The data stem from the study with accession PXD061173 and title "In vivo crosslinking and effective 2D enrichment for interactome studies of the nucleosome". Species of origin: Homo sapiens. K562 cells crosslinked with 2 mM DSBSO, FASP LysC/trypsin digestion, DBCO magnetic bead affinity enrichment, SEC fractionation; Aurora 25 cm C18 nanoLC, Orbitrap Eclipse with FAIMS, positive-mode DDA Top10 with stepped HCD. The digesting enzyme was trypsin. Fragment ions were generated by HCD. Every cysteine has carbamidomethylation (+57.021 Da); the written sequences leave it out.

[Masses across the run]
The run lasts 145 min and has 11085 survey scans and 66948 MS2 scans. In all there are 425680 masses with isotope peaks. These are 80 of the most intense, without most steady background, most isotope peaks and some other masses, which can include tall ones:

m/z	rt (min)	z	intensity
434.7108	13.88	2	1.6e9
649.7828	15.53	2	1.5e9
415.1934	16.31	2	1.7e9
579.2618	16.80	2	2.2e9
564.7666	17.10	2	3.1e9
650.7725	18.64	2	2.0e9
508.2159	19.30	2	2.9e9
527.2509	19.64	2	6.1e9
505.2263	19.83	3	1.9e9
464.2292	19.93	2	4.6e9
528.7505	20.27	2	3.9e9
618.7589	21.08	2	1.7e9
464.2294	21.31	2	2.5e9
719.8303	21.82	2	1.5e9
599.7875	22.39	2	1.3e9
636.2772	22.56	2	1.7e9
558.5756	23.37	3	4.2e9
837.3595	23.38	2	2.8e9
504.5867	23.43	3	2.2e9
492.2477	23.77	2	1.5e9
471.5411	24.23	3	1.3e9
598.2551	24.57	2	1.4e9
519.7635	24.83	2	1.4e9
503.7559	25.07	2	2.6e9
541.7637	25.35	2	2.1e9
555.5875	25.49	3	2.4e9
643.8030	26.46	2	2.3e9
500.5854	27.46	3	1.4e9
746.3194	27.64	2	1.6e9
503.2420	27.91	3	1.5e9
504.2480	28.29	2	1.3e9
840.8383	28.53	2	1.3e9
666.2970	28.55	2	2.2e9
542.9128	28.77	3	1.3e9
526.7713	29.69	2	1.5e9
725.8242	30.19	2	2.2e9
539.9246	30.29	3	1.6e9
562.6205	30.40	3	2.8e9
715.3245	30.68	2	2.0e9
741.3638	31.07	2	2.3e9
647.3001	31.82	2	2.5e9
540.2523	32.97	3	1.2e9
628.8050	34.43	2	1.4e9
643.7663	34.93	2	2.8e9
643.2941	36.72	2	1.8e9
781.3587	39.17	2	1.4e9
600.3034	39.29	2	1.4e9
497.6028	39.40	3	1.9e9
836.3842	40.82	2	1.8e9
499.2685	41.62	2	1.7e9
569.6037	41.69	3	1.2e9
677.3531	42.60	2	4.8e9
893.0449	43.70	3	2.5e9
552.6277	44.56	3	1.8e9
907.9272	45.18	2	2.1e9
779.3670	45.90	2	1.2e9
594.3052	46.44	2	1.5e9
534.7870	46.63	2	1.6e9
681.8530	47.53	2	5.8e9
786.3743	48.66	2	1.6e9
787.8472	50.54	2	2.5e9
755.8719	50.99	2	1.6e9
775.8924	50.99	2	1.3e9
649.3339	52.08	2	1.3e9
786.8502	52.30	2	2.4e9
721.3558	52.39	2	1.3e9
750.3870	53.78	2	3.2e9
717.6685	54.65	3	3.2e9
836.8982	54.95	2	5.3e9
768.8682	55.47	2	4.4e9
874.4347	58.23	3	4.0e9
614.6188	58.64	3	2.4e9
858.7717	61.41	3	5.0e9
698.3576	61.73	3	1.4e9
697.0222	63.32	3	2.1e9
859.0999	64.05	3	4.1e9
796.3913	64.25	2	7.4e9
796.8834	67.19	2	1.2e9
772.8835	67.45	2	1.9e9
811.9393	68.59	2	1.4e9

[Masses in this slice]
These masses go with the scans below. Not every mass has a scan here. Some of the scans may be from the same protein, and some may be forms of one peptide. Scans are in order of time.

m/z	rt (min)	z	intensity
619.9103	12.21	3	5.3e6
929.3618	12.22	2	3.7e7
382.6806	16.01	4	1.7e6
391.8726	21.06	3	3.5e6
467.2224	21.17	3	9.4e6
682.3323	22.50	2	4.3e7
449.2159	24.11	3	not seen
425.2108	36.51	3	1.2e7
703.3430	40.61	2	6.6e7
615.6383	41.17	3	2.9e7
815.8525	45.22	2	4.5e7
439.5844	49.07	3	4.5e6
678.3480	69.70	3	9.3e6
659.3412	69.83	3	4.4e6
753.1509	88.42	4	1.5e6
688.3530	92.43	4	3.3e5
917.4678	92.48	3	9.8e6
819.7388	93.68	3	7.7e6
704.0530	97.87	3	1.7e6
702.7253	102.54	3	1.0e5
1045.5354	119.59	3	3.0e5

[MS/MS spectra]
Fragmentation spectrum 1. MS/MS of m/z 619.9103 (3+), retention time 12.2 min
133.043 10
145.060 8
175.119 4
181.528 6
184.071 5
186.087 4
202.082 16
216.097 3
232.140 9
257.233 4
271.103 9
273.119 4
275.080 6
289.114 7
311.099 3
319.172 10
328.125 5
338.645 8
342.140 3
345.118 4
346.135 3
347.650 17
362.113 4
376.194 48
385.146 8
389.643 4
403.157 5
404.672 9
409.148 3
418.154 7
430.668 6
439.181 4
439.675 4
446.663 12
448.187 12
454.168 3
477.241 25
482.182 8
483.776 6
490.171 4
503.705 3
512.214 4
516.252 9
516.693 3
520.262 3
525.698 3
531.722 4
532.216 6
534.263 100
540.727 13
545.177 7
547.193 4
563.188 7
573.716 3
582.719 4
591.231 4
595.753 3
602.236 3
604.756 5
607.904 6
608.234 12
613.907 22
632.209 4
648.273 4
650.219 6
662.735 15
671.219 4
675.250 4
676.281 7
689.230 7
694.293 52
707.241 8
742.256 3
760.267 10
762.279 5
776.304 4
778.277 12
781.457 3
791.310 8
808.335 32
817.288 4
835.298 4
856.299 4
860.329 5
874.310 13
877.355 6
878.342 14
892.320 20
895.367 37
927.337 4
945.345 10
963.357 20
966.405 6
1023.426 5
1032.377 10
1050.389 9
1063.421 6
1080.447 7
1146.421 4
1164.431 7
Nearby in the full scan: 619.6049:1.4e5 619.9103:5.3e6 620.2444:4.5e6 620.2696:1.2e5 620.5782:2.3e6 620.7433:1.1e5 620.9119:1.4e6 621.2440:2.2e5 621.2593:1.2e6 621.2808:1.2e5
Peptide candidates: {"SGGSGGCSGAGGASNCGTGSGR": "firm"}
Source protein: Signal peptidase complex subunit 2 (SPCS2, Q15005)
Ion assignments: y1 = 175.12 | y2 = 232.14 | y3 = 319.17 | y4 = 376.19 | y5 = 477.24 | y6 = 534.26 | y7 = 694.29 | y7^2 = 347.65 | y8 = 808.34 | y8^2 = 404.67 | y9 = 895.37 | y9^2 = 448.19 | y10 = 966.41 | y11 = 1023.43 | y11^2 = 512.21 | y12 = 1080.45 | y12^2 = 540.73 | y14^2 = 604.76 | y15^2 = 648.27 | b2 = 145.06 | b3 = 202.08 | b4 = 289.11 | b5 = 346.14 | b6 = 403.16 | b7 = 563.19 | b8 = 650.22 | b9 = 707.24 | b10 = 778.28 | b11 = 835.30 | b12 = 892.32 | b13 = 963.36 | b14 = 1050.39 | b15 = 1164.43 | y6-H2O = 516.25 | y7-H2O = 676.28 | y7-H2O^2 = 338.65 | y8-NH3 = 791.31 | y9-H2O = 877.36 | y9-NH3 = 878.34 | y9-H2O^2 = 439.18 | y9-NH3^2 = 439.68 | y11-NH3^2 = 503.71 | y12-NH3 = 1063.42 | y12-H2O^2 = 531.72 | y12-NH3^2 = 532.22 | y14-H2O^2 = 595.75 | y18-H2O^2 = 776.30 | b3-H2O = 184.07 | b4-H2O = 271.10 | b5-H2O = 328.13 | b6-H2O = 385.15 | b7-H2O = 545.18 | b8-H2O = 632.21 | b9-H2O = 689.23 | b10-H2O = 760.27 | b11-H2O = 817.29 | b12-H2O = 874.31 | b13-H2O = 945.35 | b14-H2O = 1032.38 | b15-H2O = 1146.42 | parent-H2O^3 = 613.91 | GAG internal = 186.09 | SGA internal = 216.10 | ASN internal = 273.12 | NC internal = 275.08 | SNC internal = 362.11 | C(cam) immonium = 133.04

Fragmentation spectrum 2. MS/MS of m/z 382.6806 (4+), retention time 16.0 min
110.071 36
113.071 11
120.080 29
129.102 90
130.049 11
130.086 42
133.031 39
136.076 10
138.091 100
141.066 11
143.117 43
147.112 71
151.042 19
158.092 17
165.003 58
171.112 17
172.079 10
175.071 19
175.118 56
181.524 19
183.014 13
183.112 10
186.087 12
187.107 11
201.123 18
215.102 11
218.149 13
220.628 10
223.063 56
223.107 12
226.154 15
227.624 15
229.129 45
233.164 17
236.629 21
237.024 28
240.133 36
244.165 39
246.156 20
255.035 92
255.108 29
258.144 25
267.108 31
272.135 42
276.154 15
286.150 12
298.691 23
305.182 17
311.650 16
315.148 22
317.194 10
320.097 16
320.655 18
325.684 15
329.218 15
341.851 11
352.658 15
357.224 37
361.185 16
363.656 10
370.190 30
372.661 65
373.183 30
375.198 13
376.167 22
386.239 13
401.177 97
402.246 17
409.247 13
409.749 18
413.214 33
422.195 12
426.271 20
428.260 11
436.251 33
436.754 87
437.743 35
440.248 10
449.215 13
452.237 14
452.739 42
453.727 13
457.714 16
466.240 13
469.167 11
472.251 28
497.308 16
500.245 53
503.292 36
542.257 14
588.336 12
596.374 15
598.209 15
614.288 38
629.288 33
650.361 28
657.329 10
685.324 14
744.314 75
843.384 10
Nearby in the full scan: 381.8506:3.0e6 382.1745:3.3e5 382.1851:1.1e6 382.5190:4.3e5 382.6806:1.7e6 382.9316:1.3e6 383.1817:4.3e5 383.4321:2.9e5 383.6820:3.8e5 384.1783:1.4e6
Peptide candidates: {"DREVNAVDSEHEK": "firm"}
Source protein: Insulin-degrading enzyme (IDE, P14735)
Ion assignments: y1 = 147.11 | y2 = 276.15 | y3 = 413.21 | y4 = 542.26 | y5 = 629.29 | y5^2 = 315.15 | y6 = 744.31 | y6^2 = 372.66 | y7 = 843.38 | y7^2 = 422.20 | y8^2 = 457.71 | b2 = 272.14 | b3 = 401.18 | b4 = 500.25 | b5 = 614.29 | b6 = 685.32 | y1-H2O = 129.10 | y1-NH3 = 130.09 | y2-H2O = 258.14 | y6-H2O^2 = 363.66 | b2-NH3 = 255.11 | a3 = 373.18 | a4 = 472.25 | a6 = 657.33 | DSEH internal = 469.17 | H immonium = 110.07

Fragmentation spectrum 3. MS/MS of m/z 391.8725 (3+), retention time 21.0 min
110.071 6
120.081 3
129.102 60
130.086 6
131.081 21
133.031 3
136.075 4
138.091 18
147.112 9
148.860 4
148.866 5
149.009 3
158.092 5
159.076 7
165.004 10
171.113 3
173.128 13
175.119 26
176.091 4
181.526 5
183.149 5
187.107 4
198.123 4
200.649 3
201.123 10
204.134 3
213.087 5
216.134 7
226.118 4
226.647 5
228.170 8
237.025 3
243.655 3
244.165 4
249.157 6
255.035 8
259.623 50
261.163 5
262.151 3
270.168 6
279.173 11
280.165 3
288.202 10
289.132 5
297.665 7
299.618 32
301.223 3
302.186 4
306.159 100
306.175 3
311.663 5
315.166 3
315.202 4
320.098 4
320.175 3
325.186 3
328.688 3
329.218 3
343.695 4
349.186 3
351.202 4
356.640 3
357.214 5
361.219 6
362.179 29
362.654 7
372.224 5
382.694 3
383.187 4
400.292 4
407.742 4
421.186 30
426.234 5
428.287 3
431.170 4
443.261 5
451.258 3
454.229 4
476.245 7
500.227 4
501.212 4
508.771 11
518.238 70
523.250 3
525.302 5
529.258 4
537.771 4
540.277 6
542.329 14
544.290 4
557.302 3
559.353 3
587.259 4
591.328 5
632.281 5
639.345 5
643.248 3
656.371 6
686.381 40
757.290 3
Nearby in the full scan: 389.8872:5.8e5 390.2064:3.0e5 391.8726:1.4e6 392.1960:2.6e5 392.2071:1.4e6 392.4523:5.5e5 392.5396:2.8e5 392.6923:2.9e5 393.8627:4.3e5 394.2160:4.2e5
Peptide candidates: {"VKSINNPDMR": "firm"}
Source protein: ATP-citrate synthase (ACLY, P53396)
Ion assignments: y1 = 175.12 | y2 = 306.16 | y3 = 421.19 | y4 = 518.24 | y4^2 = 259.62 | y5 = 632.28 | y9^2 = 537.77 | b2 = 228.17 | b3 = 315.20 | b4 = 428.29 | b5 = 542.33 | b6 = 656.37 | b6^2 = 328.69 | y1-NH3 = 158.09 | y2-NH3 = 289.13 | y4-H2O = 500.23 | y4-NH3 = 501.21 | y9-NH3^2 = 529.26 | b5-NH3 = 525.30 | b6-NH3 = 639.35 | b6-NH3^2 = 320.18 | a4 = 400.29 | SIN internal = 315.17 | KSI internal = 329.22 | KSIN internal = 443.26

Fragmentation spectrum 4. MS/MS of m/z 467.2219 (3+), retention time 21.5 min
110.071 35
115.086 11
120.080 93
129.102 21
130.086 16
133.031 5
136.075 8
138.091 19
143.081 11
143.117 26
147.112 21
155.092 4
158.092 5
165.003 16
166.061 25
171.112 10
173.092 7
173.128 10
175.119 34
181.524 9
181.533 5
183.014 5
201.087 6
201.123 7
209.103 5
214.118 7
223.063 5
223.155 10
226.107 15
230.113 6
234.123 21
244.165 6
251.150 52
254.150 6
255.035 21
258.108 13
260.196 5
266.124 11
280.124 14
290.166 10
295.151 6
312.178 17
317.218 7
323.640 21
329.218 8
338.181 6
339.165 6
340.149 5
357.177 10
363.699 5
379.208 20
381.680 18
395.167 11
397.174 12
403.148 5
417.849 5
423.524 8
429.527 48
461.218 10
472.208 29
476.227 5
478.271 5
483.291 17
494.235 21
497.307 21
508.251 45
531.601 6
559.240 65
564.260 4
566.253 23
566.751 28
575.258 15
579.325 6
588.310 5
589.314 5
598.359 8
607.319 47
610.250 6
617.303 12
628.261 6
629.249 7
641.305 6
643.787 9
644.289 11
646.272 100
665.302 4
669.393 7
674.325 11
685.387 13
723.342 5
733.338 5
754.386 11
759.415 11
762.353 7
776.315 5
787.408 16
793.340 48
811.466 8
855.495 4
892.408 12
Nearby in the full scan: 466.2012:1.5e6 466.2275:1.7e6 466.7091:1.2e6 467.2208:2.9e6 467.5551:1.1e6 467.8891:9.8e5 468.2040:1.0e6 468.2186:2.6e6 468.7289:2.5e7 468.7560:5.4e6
Peptide candidates: {"IHQEVFSSCHR": "firm"}
Source protein: Kinetochore-associated protein NSL1 homolog (NSL1, Q96IY1)
Ion assignments: y1 = 175.12 | y2 = 312.18 | y3 = 472.21 | y4 = 559.24 | y4^2 = 280.12 | y5 = 646.27 | y5^2 = 323.64 | y6 = 793.34 | y6^2 = 397.17 | y7 = 892.41 | y9^2 = 575.26 | y10^2 = 643.79 | y10^3 = 429.53 | b2 = 251.15 | b3 = 379.21 | b4 = 508.25 | b5 = 607.32 | b6 = 754.39 | y1-NH3 = 158.09 | y2-NH3 = 295.15 | y5-H2O = 628.26 | y5-NH3 = 629.25 | y6-NH3 = 776.32 | y9-H2O^2 = 566.25 | y9-NH3^2 = 566.75 | b5-H2O = 589.31 | a2 = 223.16 | a5 = 579.33 | parent-H2O^3 = 461.22 | QE-CO internal = 230.11 | QE internal = 258.11 | HQ internal = 266.12 | QEV-H2O internal = 339.17 | QEV internal = 357.18 | HQE internal = 395.17 | HQEV internal = 494.24 | H immonium = 110.07 | F immonium = 120.08 | y10^2 iso1 = 644.29

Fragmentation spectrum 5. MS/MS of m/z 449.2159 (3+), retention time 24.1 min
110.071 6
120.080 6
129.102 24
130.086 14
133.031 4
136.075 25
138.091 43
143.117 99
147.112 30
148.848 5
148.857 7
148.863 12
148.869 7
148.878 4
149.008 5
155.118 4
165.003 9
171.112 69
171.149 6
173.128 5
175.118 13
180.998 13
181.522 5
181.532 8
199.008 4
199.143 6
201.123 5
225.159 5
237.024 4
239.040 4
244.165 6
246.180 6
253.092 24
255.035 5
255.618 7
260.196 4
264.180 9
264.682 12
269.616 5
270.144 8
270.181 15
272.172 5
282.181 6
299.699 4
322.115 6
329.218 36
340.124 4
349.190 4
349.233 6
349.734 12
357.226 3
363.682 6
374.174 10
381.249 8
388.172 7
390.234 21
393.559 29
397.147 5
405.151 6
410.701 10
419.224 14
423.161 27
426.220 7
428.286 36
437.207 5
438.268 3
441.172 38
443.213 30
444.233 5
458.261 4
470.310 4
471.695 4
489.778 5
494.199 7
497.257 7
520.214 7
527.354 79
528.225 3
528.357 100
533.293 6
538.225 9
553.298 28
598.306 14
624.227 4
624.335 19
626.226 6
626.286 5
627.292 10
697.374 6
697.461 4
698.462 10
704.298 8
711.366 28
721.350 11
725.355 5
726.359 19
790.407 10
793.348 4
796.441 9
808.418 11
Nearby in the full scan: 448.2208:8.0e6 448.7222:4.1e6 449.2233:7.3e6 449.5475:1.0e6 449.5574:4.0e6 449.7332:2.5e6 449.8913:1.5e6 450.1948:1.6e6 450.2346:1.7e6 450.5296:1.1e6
Peptide candidates: {"DHSTPPSAYGSVK": "firm"}
Source protein: Annexin A2 (ANXA2, P07355) (or a close relative)
Ion assignments: y1 = 147.11 | y2 = 246.18 | y4 = 390.23 | y5 = 553.30 | y6 = 624.34 | y7 = 711.37 | y8 = 808.42 | b2 = 253.09 | b3 = 340.12 | b4 = 441.17 | b5 = 538.23 | b5^2 = 269.62 | b8 = 793.35 | y1-H2O = 129.10 | y1-NH3 = 130.09 | y8-H2O = 790.41 | y9-H2O^2 = 444.23 | b3-H2O = 322.12 | b4-H2O = 423.16 | b5-H2O = 520.21 | b7-H2O = 704.30 | b8-H2O^2 = 388.17 | parent-H2O^3 = 443.21 | H immonium = 110.07 | Y immonium = 136.08

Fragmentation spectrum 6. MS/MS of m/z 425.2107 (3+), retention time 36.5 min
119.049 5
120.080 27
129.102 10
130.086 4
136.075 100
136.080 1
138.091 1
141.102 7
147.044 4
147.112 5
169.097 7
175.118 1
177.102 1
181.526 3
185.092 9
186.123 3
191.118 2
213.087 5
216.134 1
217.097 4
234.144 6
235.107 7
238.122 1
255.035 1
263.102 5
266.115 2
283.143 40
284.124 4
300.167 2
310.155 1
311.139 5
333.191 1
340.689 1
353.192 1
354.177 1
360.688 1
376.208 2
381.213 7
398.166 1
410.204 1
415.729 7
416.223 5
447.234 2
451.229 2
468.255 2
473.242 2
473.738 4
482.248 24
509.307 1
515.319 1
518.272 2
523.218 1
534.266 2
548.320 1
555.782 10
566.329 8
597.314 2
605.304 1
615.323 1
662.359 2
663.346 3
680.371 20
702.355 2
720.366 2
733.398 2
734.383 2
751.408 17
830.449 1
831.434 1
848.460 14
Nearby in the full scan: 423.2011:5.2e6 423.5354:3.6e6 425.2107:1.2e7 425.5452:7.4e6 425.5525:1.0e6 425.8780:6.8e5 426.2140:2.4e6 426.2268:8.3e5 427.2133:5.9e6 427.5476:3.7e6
Peptide candidates: {"YFDPANGKFSK": "firm"}
Source protein: Elongation factor 2 (EEF2, P13639)
Ion assignments: y1 = 147.11 | y2 = 234.14 | y3 = 381.21 | y4 = 509.31 | y5 = 566.33 | y6 = 680.37 | y6^2 = 340.69 | y7 = 751.41 | y7^2 = 376.21 | y8 = 848.46 | y9^2 = 482.25 | y10^2 = 555.78 | b2 = 311.14 | b4 = 523.22 | y1-H2O = 129.10 | y1-NH3 = 130.09 | y2-H2O = 216.13 | y5-H2O = 548.32 | y6-H2O = 662.36 | y6-NH3 = 663.35 | y7-H2O = 733.40 | y7-NH3 = 734.38 | y8-H2O = 830.45 | y8-NH3 = 831.43 | y8-H2O^2 = 415.73 | y8-NH3^2 = 416.22 | y9-H2O^2 = 473.24 | y9-NH3^2 = 473.74 | a2 = 283.14 | a3 = 398.17 | PA-CO internal = 141.10 | PA internal = 169.10 | DP-CO internal = 185.09 | GK internal = 186.12 | DP internal = 213.09 | FS-H2O internal = 217.10 | FS internal = 235.11 | FD internal = 263.10 | DPA internal = 284.12 | NGK internal = 300.17 | GKF internal = 333.19 | NGKF internal = 447.23 | PANGK internal = 468.26 | PANGKF internal = 615.32 | F immonium = 120.08 | Y immonium = 136.08

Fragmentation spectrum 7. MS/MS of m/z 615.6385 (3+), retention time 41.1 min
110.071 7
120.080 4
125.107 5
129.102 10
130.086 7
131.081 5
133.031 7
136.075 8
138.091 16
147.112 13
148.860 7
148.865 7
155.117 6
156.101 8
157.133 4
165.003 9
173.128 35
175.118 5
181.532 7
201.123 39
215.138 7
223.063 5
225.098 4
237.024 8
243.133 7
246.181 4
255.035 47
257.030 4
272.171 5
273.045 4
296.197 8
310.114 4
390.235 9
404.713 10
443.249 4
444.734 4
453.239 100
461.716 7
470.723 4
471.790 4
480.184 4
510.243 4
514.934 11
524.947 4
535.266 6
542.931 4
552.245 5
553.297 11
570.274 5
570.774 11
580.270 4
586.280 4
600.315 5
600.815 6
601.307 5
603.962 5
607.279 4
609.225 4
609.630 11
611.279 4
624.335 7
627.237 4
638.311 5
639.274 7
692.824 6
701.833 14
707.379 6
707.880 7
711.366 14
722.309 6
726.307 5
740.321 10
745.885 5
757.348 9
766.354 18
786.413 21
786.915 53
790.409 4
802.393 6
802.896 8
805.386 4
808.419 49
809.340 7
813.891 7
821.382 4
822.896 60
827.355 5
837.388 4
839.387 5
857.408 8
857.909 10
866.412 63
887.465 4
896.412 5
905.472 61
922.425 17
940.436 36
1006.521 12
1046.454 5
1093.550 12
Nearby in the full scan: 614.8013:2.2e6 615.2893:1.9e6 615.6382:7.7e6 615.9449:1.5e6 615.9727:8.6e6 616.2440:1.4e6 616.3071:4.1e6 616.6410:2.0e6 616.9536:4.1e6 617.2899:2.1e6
Compared with scan 5, the neutral mass is about 499.27 Da heavier. Shared peaks include scan 5's y1, y2, y4, y5, y6, y7 and y8. Moved by the same mass: scan 5's b3 to 839.39 (b8 here), b4 to 940.44 (b9 here).
Peptide candidates: {"LSLEGDHSTPPSAYGSVK": "firm"}
Source protein: Annexin A2 (ANXA2, P07355) (or a close relative)
Ion assignments: y1 = 147.11 | y2 = 246.18 | y4 = 390.24 | y5 = 553.30 | y6 = 624.34 | y7 = 711.37 | y8 = 808.42 | y8^2 = 404.71 | y9 = 905.47 | y9^2 = 453.24 | y10 = 1006.52 | y11 = 1093.55 | y14^2 = 701.83 | y15^2 = 766.35 | y16^2 = 822.90 | y17^2 = 866.41 | b2 = 201.12 | b4 = 443.25 | b8 = 839.39 | b9 = 940.44 | b9^2 = 470.72 | y1-H2O = 129.10 | y1-NH3 = 130.09 | y8-H2O = 790.41 | y9-H2O = 887.47 | y14-H2O^2 = 692.82 | y15-H2O^2 = 757.35 | y16-H2O^2 = 813.89 | y17-H2O^2 = 857.41 | b3-H2O = 296.20 | b8-H2O = 821.38 | b9-H2O = 922.43 | b9-H2O^2 = 461.72 | b10-H2O^2 = 510.24 | a2 = 173.13 | parent-H2O^3 = 609.63 | LE-CO internal = 215.14 | HS internal = 225.10 | LE internal = 243.13 | GDH internal = 310.11 | H immonium = 110.07 | Y immonium = 136.08 | y17-H2O^2 iso1 = 857.91

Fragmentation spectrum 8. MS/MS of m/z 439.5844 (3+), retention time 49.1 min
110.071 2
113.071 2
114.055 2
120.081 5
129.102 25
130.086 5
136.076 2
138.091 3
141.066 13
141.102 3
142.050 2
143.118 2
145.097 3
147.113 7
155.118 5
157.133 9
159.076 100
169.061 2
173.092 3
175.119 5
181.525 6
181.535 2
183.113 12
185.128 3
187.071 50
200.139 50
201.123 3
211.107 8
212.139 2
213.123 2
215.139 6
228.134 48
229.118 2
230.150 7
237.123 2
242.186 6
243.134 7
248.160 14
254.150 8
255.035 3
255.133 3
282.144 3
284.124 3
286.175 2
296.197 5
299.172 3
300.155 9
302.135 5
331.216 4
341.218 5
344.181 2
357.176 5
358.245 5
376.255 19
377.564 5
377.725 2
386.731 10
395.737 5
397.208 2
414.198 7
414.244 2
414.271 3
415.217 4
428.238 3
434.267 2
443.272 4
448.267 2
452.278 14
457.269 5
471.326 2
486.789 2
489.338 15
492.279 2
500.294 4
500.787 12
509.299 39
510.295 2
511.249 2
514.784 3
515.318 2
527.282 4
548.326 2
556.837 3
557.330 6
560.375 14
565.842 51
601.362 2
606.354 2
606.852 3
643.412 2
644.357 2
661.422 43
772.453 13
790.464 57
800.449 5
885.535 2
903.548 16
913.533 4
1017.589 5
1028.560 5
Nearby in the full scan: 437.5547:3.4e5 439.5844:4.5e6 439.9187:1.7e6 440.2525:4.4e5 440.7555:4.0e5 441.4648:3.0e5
Peptide candidates: {"DALNIETAIKTK": "firm"}
Source protein: Annexin A2 (ANXA2, P07355) (or a close relative)
Ion assignments: y1 = 147.11 | y2 = 248.16 | y3 = 376.26 | y4 = 489.34 | y5 = 560.38 | y6 = 661.42 | y6^2 = 331.22 | y7 = 790.46 | y7^2 = 395.74 | y8 = 903.55 | y8^2 = 452.28 | y9 = 1017.59 | y9^2 = 509.30 | y10^2 = 565.84 | y10^3 = 377.56 | y11^2 = 601.36 | b2 = 187.07 | b3 = 300.16 | b4 = 414.20 | b5 = 527.28 | y1-H2O = 129.10 | y1-NH3 = 130.09 | y2-H2O = 230.15 | y3-H2O = 358.25 | y4-H2O = 471.33 | y6-H2O = 643.41 | y7-H2O = 772.45 | y7-H2O^2 = 386.73 | y8-H2O = 885.54 | y8-H2O^2 = 443.27 | y9-H2O^2 = 500.29 | y9-NH3^2 = 500.79 | y10-H2O^2 = 556.84 | y10-NH3^2 = 557.33 | b2-H2O = 169.06 | b3-H2O = 282.14 | a2 = 159.08 | TA-CO internal = 145.10 | AL-CO internal = 157.13 | TA internal = 173.09 | AL internal = 185.13 | LN-CO internal = 200.14 | IE-CO internal = 215.14 | LN internal = 228.13 | IK internal = 242.19 | IE internal = 243.13 | ETA-H2O internal = 284.12 | TAI internal = 286.18 | ALN internal = 299.17 | ETA internal = 302.14 | LNI internal = 341.22 | IET internal = 344.18 | NIE internal = 357.18 | TAIK internal = 414.27 | IETA internal = 415.22

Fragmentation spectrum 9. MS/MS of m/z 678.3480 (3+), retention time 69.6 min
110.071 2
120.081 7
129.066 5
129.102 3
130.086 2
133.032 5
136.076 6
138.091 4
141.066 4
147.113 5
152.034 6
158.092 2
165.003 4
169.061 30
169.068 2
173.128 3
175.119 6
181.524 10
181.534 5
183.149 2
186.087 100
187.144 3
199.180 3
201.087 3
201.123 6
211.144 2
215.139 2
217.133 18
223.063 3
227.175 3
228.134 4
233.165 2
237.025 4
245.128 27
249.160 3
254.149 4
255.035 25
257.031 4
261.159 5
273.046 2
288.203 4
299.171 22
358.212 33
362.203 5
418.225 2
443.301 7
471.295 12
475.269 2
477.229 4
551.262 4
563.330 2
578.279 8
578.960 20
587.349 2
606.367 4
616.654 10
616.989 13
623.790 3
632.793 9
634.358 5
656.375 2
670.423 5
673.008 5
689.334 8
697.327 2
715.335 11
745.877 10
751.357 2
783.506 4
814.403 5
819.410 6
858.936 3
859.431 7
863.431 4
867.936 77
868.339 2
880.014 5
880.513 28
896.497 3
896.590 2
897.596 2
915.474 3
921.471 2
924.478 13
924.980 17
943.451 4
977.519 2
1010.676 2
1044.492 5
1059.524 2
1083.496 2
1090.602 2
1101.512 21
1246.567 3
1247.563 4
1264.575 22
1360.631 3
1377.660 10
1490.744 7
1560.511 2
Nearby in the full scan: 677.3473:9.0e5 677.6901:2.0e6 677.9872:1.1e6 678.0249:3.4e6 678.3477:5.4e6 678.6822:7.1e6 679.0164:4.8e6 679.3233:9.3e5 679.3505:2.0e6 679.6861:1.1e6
Peptide candidates: {"GQLPFLLYGTEVHTDTNK": "firm"}
Source protein: Chloride intracellular channel protein 1 (CLIC1, O00299)
Ion assignments: y1 = 147.11 | y2 = 261.16 | y3 = 362.20 | y4 = 477.23 | y5 = 578.28 | y6 = 715.34 | y7 = 814.40 | y8 = 943.45 | y9 = 1044.49 | y10 = 1101.51 | y10^2 = 551.26 | y11 = 1264.58 | y11^2 = 632.79 | y12 = 1377.66 | y12^2 = 689.33 | y13 = 1490.74 | y13^2 = 745.88 | y14^2 = 819.41 | y15^2 = 867.94 | y15^3 = 578.96 | y16^2 = 924.48 | y16^3 = 616.65 | b2 = 186.09 | b3 = 299.17 | b6 = 656.38 | y1-H2O = 129.10 | y1-NH3 = 130.09 | y6-H2O = 697.33 | y10-H2O = 1083.50 | y11-H2O = 1246.57 | y11-H2O^2 = 623.79 | y12-NH3 = 1360.63 | y15-H2O^2 = 858.94 | y15-NH3^2 = 859.43 | y16-H2O^2 = 915.47 | b2-NH3 = 169.06 | a2 = 158.09 | LP-CO internal = 183.15 | LL-CO internal = 199.18 | LP internal = 211.14 | PF-CO internal = 217.13 | LL internal = 227.18 | PF internal = 245.13 | LPF internal = 358.21 | LPFL internal = 471.30 | PFLLY internal = 634.36 | H immonium = 110.07 | F immonium = 120.08 | Y immonium = 136.08 | y16^3 iso1 = 616.99 | y16^2 iso1 = 924.98 | y11-H2O iso1 = 1247.56

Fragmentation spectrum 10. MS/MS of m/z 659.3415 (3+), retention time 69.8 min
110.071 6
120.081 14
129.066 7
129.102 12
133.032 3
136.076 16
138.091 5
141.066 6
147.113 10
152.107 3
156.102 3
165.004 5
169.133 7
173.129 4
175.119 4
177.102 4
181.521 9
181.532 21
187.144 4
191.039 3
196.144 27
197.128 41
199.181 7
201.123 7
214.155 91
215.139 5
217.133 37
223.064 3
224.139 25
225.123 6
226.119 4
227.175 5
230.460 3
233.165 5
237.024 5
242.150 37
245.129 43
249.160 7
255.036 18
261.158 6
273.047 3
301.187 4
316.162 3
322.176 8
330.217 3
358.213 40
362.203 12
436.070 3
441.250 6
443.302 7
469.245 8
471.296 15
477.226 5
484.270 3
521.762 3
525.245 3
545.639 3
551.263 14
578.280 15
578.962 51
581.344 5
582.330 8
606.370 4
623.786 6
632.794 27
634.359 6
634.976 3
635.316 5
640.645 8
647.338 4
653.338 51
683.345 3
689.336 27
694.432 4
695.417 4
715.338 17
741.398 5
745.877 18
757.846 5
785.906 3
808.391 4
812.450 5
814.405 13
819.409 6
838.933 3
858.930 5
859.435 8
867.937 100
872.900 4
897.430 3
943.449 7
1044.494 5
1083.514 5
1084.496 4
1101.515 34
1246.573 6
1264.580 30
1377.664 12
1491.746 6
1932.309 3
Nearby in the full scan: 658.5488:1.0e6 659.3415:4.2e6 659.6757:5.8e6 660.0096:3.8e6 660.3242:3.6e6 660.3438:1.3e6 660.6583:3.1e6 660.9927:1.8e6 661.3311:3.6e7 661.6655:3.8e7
Against scan 9, the neutral mass is about 57.02 Da lighter. Recurring here: scan 9's y11, y11^2, y12, y12^2, y13^2, y14^2, y15^2 and y15^3. Moved by the same mass: scan 9's b3 to 242.15 (b2 here).
Peptide candidates: {"QLPFLLYGTEVHTDTNK": "firm"}
Source protein: Chloride intracellular channel protein 1 (CLIC1, O00299)
Ion assignments: y1 = 147.11 | y2 = 261.16 | y3 = 362.20 | y4 = 477.23 | y5 = 578.28 | y6 = 715.34 | y7 = 814.41 | y8 = 943.45 | y9 = 1044.49 | y10 = 1101.52 | y10^2 = 551.26 | y11 = 1264.58 | y11^2 = 632.79 | y12 = 1377.66 | y12^2 = 689.34 | y13^2 = 745.88 | y14^2 = 819.41 | y15^2 = 867.94 | y15^3 = 578.96 | b2 = 242.15 | y1-H2O = 129.10 | y10-H2O = 1083.51 | y10-NH3 = 1084.50 | y11-H2O = 1246.57 | y11-H2O^2 = 623.79 | y15-H2O^2 = 858.93 | b2-H2O = 224.14 | b2-NH3 = 225.12 | b3-NH3 = 322.18 | b4-NH3 = 469.25 | b5-H2O = 581.34 | b5-NH3 = 582.33 | b6-H2O = 694.43 | b6-NH3 = 695.42 | b13-H2O^2 = 741.40 | a2 = 214.16 | parent-H2O^3 = 653.34 | LL-CO internal = 199.18 | PF-CO internal = 217.13 | LL internal = 227.18 | PF internal = 245.13 | LPF internal = 358.21 | LPFL internal = 471.30 | PFLLY internal = 634.36 | H immonium = 110.07 | F immonium = 120.08 | Y immonium = 136.08 | y15-H2O^2 iso1 = 859.44

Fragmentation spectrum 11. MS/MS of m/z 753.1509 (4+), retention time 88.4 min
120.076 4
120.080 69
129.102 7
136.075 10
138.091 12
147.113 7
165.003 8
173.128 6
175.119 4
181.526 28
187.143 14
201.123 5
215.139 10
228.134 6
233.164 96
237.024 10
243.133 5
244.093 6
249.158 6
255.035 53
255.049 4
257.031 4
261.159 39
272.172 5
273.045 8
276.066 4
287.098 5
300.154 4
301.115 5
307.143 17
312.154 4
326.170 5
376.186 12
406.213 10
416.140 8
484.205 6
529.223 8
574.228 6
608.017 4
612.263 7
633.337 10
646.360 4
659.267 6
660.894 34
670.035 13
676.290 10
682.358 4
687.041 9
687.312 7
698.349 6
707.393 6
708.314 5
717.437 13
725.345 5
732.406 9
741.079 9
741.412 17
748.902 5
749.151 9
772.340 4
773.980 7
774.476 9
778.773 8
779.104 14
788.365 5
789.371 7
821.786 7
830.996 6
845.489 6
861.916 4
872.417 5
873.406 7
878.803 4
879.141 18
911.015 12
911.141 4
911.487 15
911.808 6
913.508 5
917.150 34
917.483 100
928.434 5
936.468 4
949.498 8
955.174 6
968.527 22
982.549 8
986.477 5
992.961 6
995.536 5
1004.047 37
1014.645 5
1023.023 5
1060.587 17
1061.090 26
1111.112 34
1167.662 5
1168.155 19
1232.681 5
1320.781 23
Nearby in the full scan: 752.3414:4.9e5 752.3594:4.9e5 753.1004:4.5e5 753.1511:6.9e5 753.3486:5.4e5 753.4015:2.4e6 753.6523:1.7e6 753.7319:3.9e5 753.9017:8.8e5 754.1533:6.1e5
Peptide candidates: {"FLDGNELTLADCNLLPKLHIVQVVCK": "firm"}
Source protein: Chloride intracellular channel protein 1 (CLIC1, O00299)
Ion assignments: y1 = 147.11 | y2 = 307.14 | y3 = 406.21 | y5 = 633.34 | y6 = 732.41 | y7 = 845.49 | y8 = 982.55 | y11 = 1320.78 | y11^2 = 660.89 | y12^2 = 717.44 | y13^2 = 773.98 | y14^2 = 831.00 | y15^2 = 911.02 | y16^2 = 968.53 | y17^2 = 1004.05 | y18^2 = 1060.59 | y18^3 = 707.39 | y19^2 = 1111.11 | y19^3 = 741.08 | y20^2 = 1167.66 | y20^3 = 778.77 | y21^3 = 821.79 | y23^3 = 878.80 | y24^3 = 917.15 | b2 = 261.16 | b3 = 376.19 | b6 = 676.29 | b7 = 789.37 | b25^3 = 955.17 | y1-H2O = 129.10 | y17-NH3^2 = 995.54 | b6-NH3 = 659.27 | b8-H2O = 872.42 | b8-NH3 = 873.41 | b9-NH3 = 986.48 | a2 = 233.16 | parent-NH3^4 = 748.90 | LT-CO internal = 187.14 | LT internal = 215.14 | NL internal = 228.13 | EL internal = 243.13 | NE internal = 244.09 | DC internal = 276.07 | DGN internal = 287.10 | LAD internal = 300.15 | GNE internal = 301.12 | DGNE internal = 416.14 | F immonium = 120.08 | y19^3 iso1 = 741.41 | parent-NH3^4 iso1 = 749.15 | y13^2 iso1 = 774.48 | y20^3 iso1 = 779.10 | y24^3 iso1 = 917.48 | y18^2 iso1 = 1061.09

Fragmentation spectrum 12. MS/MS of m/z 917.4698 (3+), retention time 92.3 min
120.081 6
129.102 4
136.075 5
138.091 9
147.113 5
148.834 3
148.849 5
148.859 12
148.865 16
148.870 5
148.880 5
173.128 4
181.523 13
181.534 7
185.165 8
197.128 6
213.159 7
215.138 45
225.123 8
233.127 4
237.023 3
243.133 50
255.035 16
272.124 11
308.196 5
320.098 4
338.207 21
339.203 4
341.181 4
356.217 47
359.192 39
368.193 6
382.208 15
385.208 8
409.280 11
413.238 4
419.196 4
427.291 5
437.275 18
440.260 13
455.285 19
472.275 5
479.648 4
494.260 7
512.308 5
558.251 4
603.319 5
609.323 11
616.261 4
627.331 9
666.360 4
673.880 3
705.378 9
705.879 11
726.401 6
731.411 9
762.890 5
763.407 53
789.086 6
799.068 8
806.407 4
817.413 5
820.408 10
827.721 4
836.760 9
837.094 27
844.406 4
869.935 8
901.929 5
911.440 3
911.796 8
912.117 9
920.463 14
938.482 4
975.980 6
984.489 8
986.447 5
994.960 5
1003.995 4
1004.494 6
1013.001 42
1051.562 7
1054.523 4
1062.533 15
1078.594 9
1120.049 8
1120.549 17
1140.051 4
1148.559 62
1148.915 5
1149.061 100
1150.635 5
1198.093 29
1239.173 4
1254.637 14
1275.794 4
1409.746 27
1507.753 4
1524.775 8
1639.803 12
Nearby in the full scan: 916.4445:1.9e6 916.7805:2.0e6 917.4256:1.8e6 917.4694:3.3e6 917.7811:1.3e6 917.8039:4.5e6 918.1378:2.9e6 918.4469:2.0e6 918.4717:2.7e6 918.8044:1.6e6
Peptide candidates: {"EILVGDVGQTVDDPYATFVKMLPDK": "firm"}
Source protein: Cofilin-1 (CFL1, P23528)
Ion assignments: y1 = 147.11 | y3 = 359.19 | y4 = 472.28 | y5 = 603.32 | y6 = 731.41 | y9 = 1078.59 | y12 = 1409.75 | y12^2 = 705.38 | y13 = 1524.78 | y13^2 = 762.89 | y14 = 1639.80 | y14^2 = 820.41 | y15^2 = 869.94 | y16^2 = 920.46 | y17^2 = 984.49 | y18^2 = 1013.00 | y19^2 = 1062.53 | y20^2 = 1120.05 | y21^2 = 1148.56 | y22^2 = 1198.09 | y22^3 = 799.07 | y23^2 = 1254.64 | y23^3 = 836.76 | b2 = 243.13 | b3 = 356.22 | b4 = 455.29 | b5 = 512.31 | b6 = 627.33 | b7 = 726.40 | y1-H2O = 129.10 | y3-H2O = 341.18 | y13-NH3 = 1507.75 | y17-NH3^2 = 975.98 | y18-H2O^2 = 1004.00 | y18-NH3^2 = 1004.49 | b2-H2O = 225.12 | b3-H2O = 338.21 | b4-H2O = 437.28 | b6-H2O = 609.32 | a2 = 215.14 | a4 = 427.29 | parent-NH3^3 = 911.80 | LV-CO internal = 185.17 | LV internal = 213.16 | VGD internal = 272.12 | LVGD internal = 385.21 | F immonium = 120.08 | Y immonium = 136.08 | y12^2 iso1 = 705.88 | y20^2 iso1 = 1120.55 | y21^2 iso1 = 1149.06

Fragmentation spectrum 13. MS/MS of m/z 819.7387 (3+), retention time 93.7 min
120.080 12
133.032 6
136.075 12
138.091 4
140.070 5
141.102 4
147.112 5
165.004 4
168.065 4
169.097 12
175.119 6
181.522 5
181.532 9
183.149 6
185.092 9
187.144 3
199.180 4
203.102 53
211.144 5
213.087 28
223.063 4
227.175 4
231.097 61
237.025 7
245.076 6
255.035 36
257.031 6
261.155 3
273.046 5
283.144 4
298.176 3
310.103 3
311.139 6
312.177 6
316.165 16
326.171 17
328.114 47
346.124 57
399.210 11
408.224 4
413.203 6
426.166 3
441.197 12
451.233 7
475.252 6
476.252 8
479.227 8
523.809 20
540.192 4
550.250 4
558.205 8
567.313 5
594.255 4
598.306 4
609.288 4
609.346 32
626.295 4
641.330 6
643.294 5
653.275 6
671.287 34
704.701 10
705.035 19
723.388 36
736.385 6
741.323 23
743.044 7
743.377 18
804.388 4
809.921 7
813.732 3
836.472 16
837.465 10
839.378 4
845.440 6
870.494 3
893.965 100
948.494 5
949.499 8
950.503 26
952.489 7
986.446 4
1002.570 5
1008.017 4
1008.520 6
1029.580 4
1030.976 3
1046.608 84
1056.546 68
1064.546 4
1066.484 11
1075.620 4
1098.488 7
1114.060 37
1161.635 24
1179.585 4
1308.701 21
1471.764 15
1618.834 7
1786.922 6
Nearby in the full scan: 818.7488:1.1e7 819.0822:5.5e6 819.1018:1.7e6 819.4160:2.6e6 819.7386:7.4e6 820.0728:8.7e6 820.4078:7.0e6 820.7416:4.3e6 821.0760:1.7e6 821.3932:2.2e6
Peptide candidates: {"TEDPDLPAFYFDPLINPISHR": "firm"}
Source protein: Pre-mRNA-processing-splicing factor 8 (PRPF8, Q6P2Q9)
Ion assignments: y1 = 175.12 | y2 = 312.18 | y3 = 399.21 | y5 = 609.35 | y6 = 723.39 | y7 = 836.47 | y9 = 1046.61 | y9^2 = 523.81 | y10 = 1161.64 | y11 = 1308.70 | y12 = 1471.76 | y12^2 = 736.39 | y13 = 1618.83 | y13^2 = 809.92 | y14^2 = 845.44 | y15 = 1786.92 | y15^2 = 893.97 | y16^2 = 950.50 | y17^2 = 1008.02 | y18^2 = 1056.55 | y18^3 = 704.70 | y19^2 = 1114.06 | y19^3 = 743.04 | b2 = 231.10 | b3 = 346.12 | b5 = 558.21 | b6 = 671.29 | b8 = 839.38 | b9 = 986.45 | y9-NH3 = 1029.58 | b2-H2O = 213.09 | b3-H2O = 328.11 | b5-H2O = 540.19 | b6-H2O = 653.28 | a2 = 203.10 | a6 = 643.29 | parent-H2O^3 = 813.73 | PA-CO internal = 141.10 | PA internal = 169.10 | LP-CO internal = 183.15 | LI-CO internal = 199.18 | LP internal = 211.14 | LI internal = 227.18 | ED internal = 245.08 | FY-CO internal = 283.14 | PIS internal = 298.18 | FY internal = 311.14 | PAF internal = 316.17 | PDL internal = 326.17 | YFD internal = 426.17 | DPDL internal = 441.20 | PAFY internal = 479.23 | PAFYF internal = 626.30 | PDLPAF internal = 641.33 | PAFYFD internal = 741.32 | F immonium = 120.08 | Y immonium = 136.08 | y18^3 iso1 = 705.04 | y19^3 iso1 = 743.38 | y17^2 iso1 = 1008.52

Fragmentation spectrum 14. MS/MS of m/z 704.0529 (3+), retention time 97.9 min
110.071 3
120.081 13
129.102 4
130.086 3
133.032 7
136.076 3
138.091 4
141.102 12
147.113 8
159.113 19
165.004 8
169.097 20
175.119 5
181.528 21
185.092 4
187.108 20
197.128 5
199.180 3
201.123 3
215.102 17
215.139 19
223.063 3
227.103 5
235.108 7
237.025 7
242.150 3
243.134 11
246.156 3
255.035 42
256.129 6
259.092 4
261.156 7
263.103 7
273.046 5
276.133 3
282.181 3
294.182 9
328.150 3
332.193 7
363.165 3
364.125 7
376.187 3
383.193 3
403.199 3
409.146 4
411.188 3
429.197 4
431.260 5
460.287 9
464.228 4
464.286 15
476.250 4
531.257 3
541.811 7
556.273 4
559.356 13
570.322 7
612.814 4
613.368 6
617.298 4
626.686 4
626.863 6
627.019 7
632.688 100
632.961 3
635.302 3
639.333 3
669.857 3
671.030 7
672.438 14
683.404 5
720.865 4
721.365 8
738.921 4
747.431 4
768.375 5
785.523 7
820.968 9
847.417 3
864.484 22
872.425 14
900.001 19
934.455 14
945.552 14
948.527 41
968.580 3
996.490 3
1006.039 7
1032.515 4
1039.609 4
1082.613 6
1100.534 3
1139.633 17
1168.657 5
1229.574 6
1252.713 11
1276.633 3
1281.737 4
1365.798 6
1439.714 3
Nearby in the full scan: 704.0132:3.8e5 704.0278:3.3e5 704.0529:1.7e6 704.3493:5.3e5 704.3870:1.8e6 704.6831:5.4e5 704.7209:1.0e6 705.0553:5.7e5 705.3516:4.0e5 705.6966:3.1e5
Peptide candidates: {"VDPASFQLLGHCLLVTLAR": "firm"}
Source protein: Hemoglobin subunit theta-1 (HBQ1, P09105) (or a close relative)
Ion assignments: y1 = 175.12 | y2 = 246.16 | y4 = 460.29 | y5 = 559.36 | y6 = 672.44 | y7 = 785.52 | y8 = 945.55 | y9 = 1082.61 | y9^2 = 541.81 | y10 = 1139.63 | y10^2 = 570.32 | y11 = 1252.71 | y11^2 = 626.86 | y12 = 1365.80 | y12^2 = 683.40 | y13^2 = 747.43 | y14^2 = 820.97 | y15^2 = 864.48 | y16^2 = 900.00 | y17^2 = 948.53 | y17^3 = 632.69 | y18^2 = 1006.04 | y18^3 = 671.03 | b2 = 215.10 | b4 = 383.19 | b6 = 617.30 | y13-NH3^2 = 738.92 | a2 = 187.11 | PAS internal = 256.13 | SFQ internal = 363.17 | PASF internal = 403.20 | SFQL internal = 476.25 | PASFQ internal = 531.26 | H immonium = 110.07 | F immonium = 120.08

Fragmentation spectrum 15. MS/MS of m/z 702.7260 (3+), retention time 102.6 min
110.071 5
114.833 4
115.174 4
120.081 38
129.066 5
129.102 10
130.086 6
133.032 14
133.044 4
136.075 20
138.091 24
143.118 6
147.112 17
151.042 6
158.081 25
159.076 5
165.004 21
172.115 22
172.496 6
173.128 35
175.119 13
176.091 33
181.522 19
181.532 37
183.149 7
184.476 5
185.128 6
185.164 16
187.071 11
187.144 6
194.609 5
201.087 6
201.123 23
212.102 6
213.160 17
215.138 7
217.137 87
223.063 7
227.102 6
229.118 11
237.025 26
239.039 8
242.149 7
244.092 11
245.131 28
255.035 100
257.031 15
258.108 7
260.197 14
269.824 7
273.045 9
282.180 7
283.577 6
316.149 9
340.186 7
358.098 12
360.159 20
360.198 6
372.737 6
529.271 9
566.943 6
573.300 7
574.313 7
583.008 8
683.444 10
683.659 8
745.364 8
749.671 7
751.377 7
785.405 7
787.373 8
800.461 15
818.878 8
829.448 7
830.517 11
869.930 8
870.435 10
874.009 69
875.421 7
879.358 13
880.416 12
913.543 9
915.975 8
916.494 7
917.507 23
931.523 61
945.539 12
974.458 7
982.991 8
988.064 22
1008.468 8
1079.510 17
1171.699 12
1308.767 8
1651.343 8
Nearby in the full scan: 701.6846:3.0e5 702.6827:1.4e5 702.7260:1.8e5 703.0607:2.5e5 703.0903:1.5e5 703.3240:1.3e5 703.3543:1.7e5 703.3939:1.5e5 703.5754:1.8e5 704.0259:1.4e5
Peptide candidates: {"MLDPLEVHLLDFPNIVIK": "firm"}
Source protein: Pre-mRNA-processing-splicing factor 8 (PRPF8, Q6P2Q9)
Ion assignments: y1 = 147.11 | y2 = 260.20 | y6 = 683.44 | y7 = 830.52 | y8 = 945.54 | y10 = 1171.70 | y11 = 1308.77 | y15^2 = 874.01 | y15^3 = 583.01 | y16^2 = 931.52 | y17^2 = 988.06 | b2 = 245.13 | b3 = 360.16 | y1-H2O = 129.10 | y1-NH3 = 130.09 | a2 = 217.14 | PLE internal = 340.19 | H immonium = 110.07 | F immonium = 120.08

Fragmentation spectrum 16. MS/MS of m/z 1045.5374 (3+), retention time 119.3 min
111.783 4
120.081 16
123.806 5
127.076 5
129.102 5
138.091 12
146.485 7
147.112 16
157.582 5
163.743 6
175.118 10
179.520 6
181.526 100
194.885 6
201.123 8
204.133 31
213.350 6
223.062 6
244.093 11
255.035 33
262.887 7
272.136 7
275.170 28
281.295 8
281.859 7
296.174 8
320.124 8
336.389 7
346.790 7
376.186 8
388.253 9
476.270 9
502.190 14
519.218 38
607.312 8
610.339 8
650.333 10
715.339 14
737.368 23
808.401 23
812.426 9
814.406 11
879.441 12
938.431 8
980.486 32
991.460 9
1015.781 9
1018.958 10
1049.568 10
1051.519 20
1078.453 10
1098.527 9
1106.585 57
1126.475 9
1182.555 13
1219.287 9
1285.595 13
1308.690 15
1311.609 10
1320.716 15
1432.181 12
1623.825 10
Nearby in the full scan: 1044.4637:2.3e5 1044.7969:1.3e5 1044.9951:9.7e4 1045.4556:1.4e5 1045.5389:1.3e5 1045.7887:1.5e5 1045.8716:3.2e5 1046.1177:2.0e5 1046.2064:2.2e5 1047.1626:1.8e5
Peptide candidates: {"GFDQAPVVDEAGVILGM(+15.99)VTLGNM(+15.99)LSSLLAGK": "good"}
Source protein: Cystathionine beta-synthase (CBS, P35520)
Ion assignments: y1 = 147.11 | y2 = 204.13 | y3 = 275.17 | y3^2 = 138.09 | y4 = 388.25 | y10 = 1049.57 | y11 = 1106.59 | y12^2 = 610.34 | y13 = 1320.72 | y16 = 1623.83 | y16^2 = 812.43 | y26^2 = 1308.69 | b3 = 320.12 | b5 = 519.22 | b7 = 715.34 | b8 = 814.41 | b13 = 1285.60 | y1-H2O = 129.10 | b5-NH3 = 502.19 | F immonium = 120.08

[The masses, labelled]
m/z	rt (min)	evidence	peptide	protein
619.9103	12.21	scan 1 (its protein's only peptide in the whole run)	SGGSGGCSGAGGASNCGTGSGR	SPCS2 (rests on one peptide)
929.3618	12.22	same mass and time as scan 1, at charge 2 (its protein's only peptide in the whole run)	SGGSGGCSGAGGASNCGTGSGR	SPCS2 (rests on one peptide)
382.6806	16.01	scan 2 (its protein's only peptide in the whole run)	DREVNAVDSEHEK	IDE (rests on one peptide)
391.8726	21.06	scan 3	VKSINNPDMR	ACLY
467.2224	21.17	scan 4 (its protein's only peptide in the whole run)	IHQEVFSSCHR	NSL1 (rests on one peptide)
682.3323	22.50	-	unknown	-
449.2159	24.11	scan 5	DHSTPPSAYGSVK	ANXA2 (or a close relative)
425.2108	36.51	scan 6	YFDPANGKFSK	EEF2
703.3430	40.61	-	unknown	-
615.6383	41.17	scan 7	LSLEGDHSTPPSAYGSVK	ANXA2 (or a close relative)
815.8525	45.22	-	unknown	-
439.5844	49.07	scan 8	DALNIETAIKTK	ANXA2 (or a close relative)
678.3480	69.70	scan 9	GQLPFLLYGTEVHTDTNK	CLIC1
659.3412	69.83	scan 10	QLPFLLYGTEVHTDTNK	CLIC1
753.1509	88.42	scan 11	FLDGNELTLADCNLLPKLHIVQVVCK	CLIC1
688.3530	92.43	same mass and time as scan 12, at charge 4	EILVGDVGQTVDDPYATFVKMLPDK	CFL1
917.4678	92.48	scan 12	EILVGDVGQTVDDPYATFVKMLPDK	CFL1
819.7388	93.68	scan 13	TEDPDLPAFYFDPLINPISHR	PRPF8
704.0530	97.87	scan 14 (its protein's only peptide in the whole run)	VDPASFQLLGHCLLVTLAR	HBQ1 (or a close relative) (rests on one peptide)
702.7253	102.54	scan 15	MLDPLEVHLLDFPNIVIK	PRPF8
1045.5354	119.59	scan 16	GFDQAPVVDEAGVILGM(+15.99)VTLGNM(+15.99)LSSLLAGK	CBS

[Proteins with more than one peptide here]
- Scans 5, 7 and 8: 3 peptides of Annexin A2 (ANXA2, P07355). These scans cover residues 11-28 and 38-49 of its 339 residues. Each could also come from a close relative.
- Scans 9, 10 and 11: 3 peptides of Chloride intracellular channel protein 1 (CLIC1, O00299). These scans cover residues 62-79 and 167-192 of its 241 residues.
- Scans 13 and 15: 2 peptides of Pre-mRNA-processing-splicing factor 8 (PRPF8, Q6P2Q9). These scans cover residues 342-362 and 1868-1885 of its 2335 residues.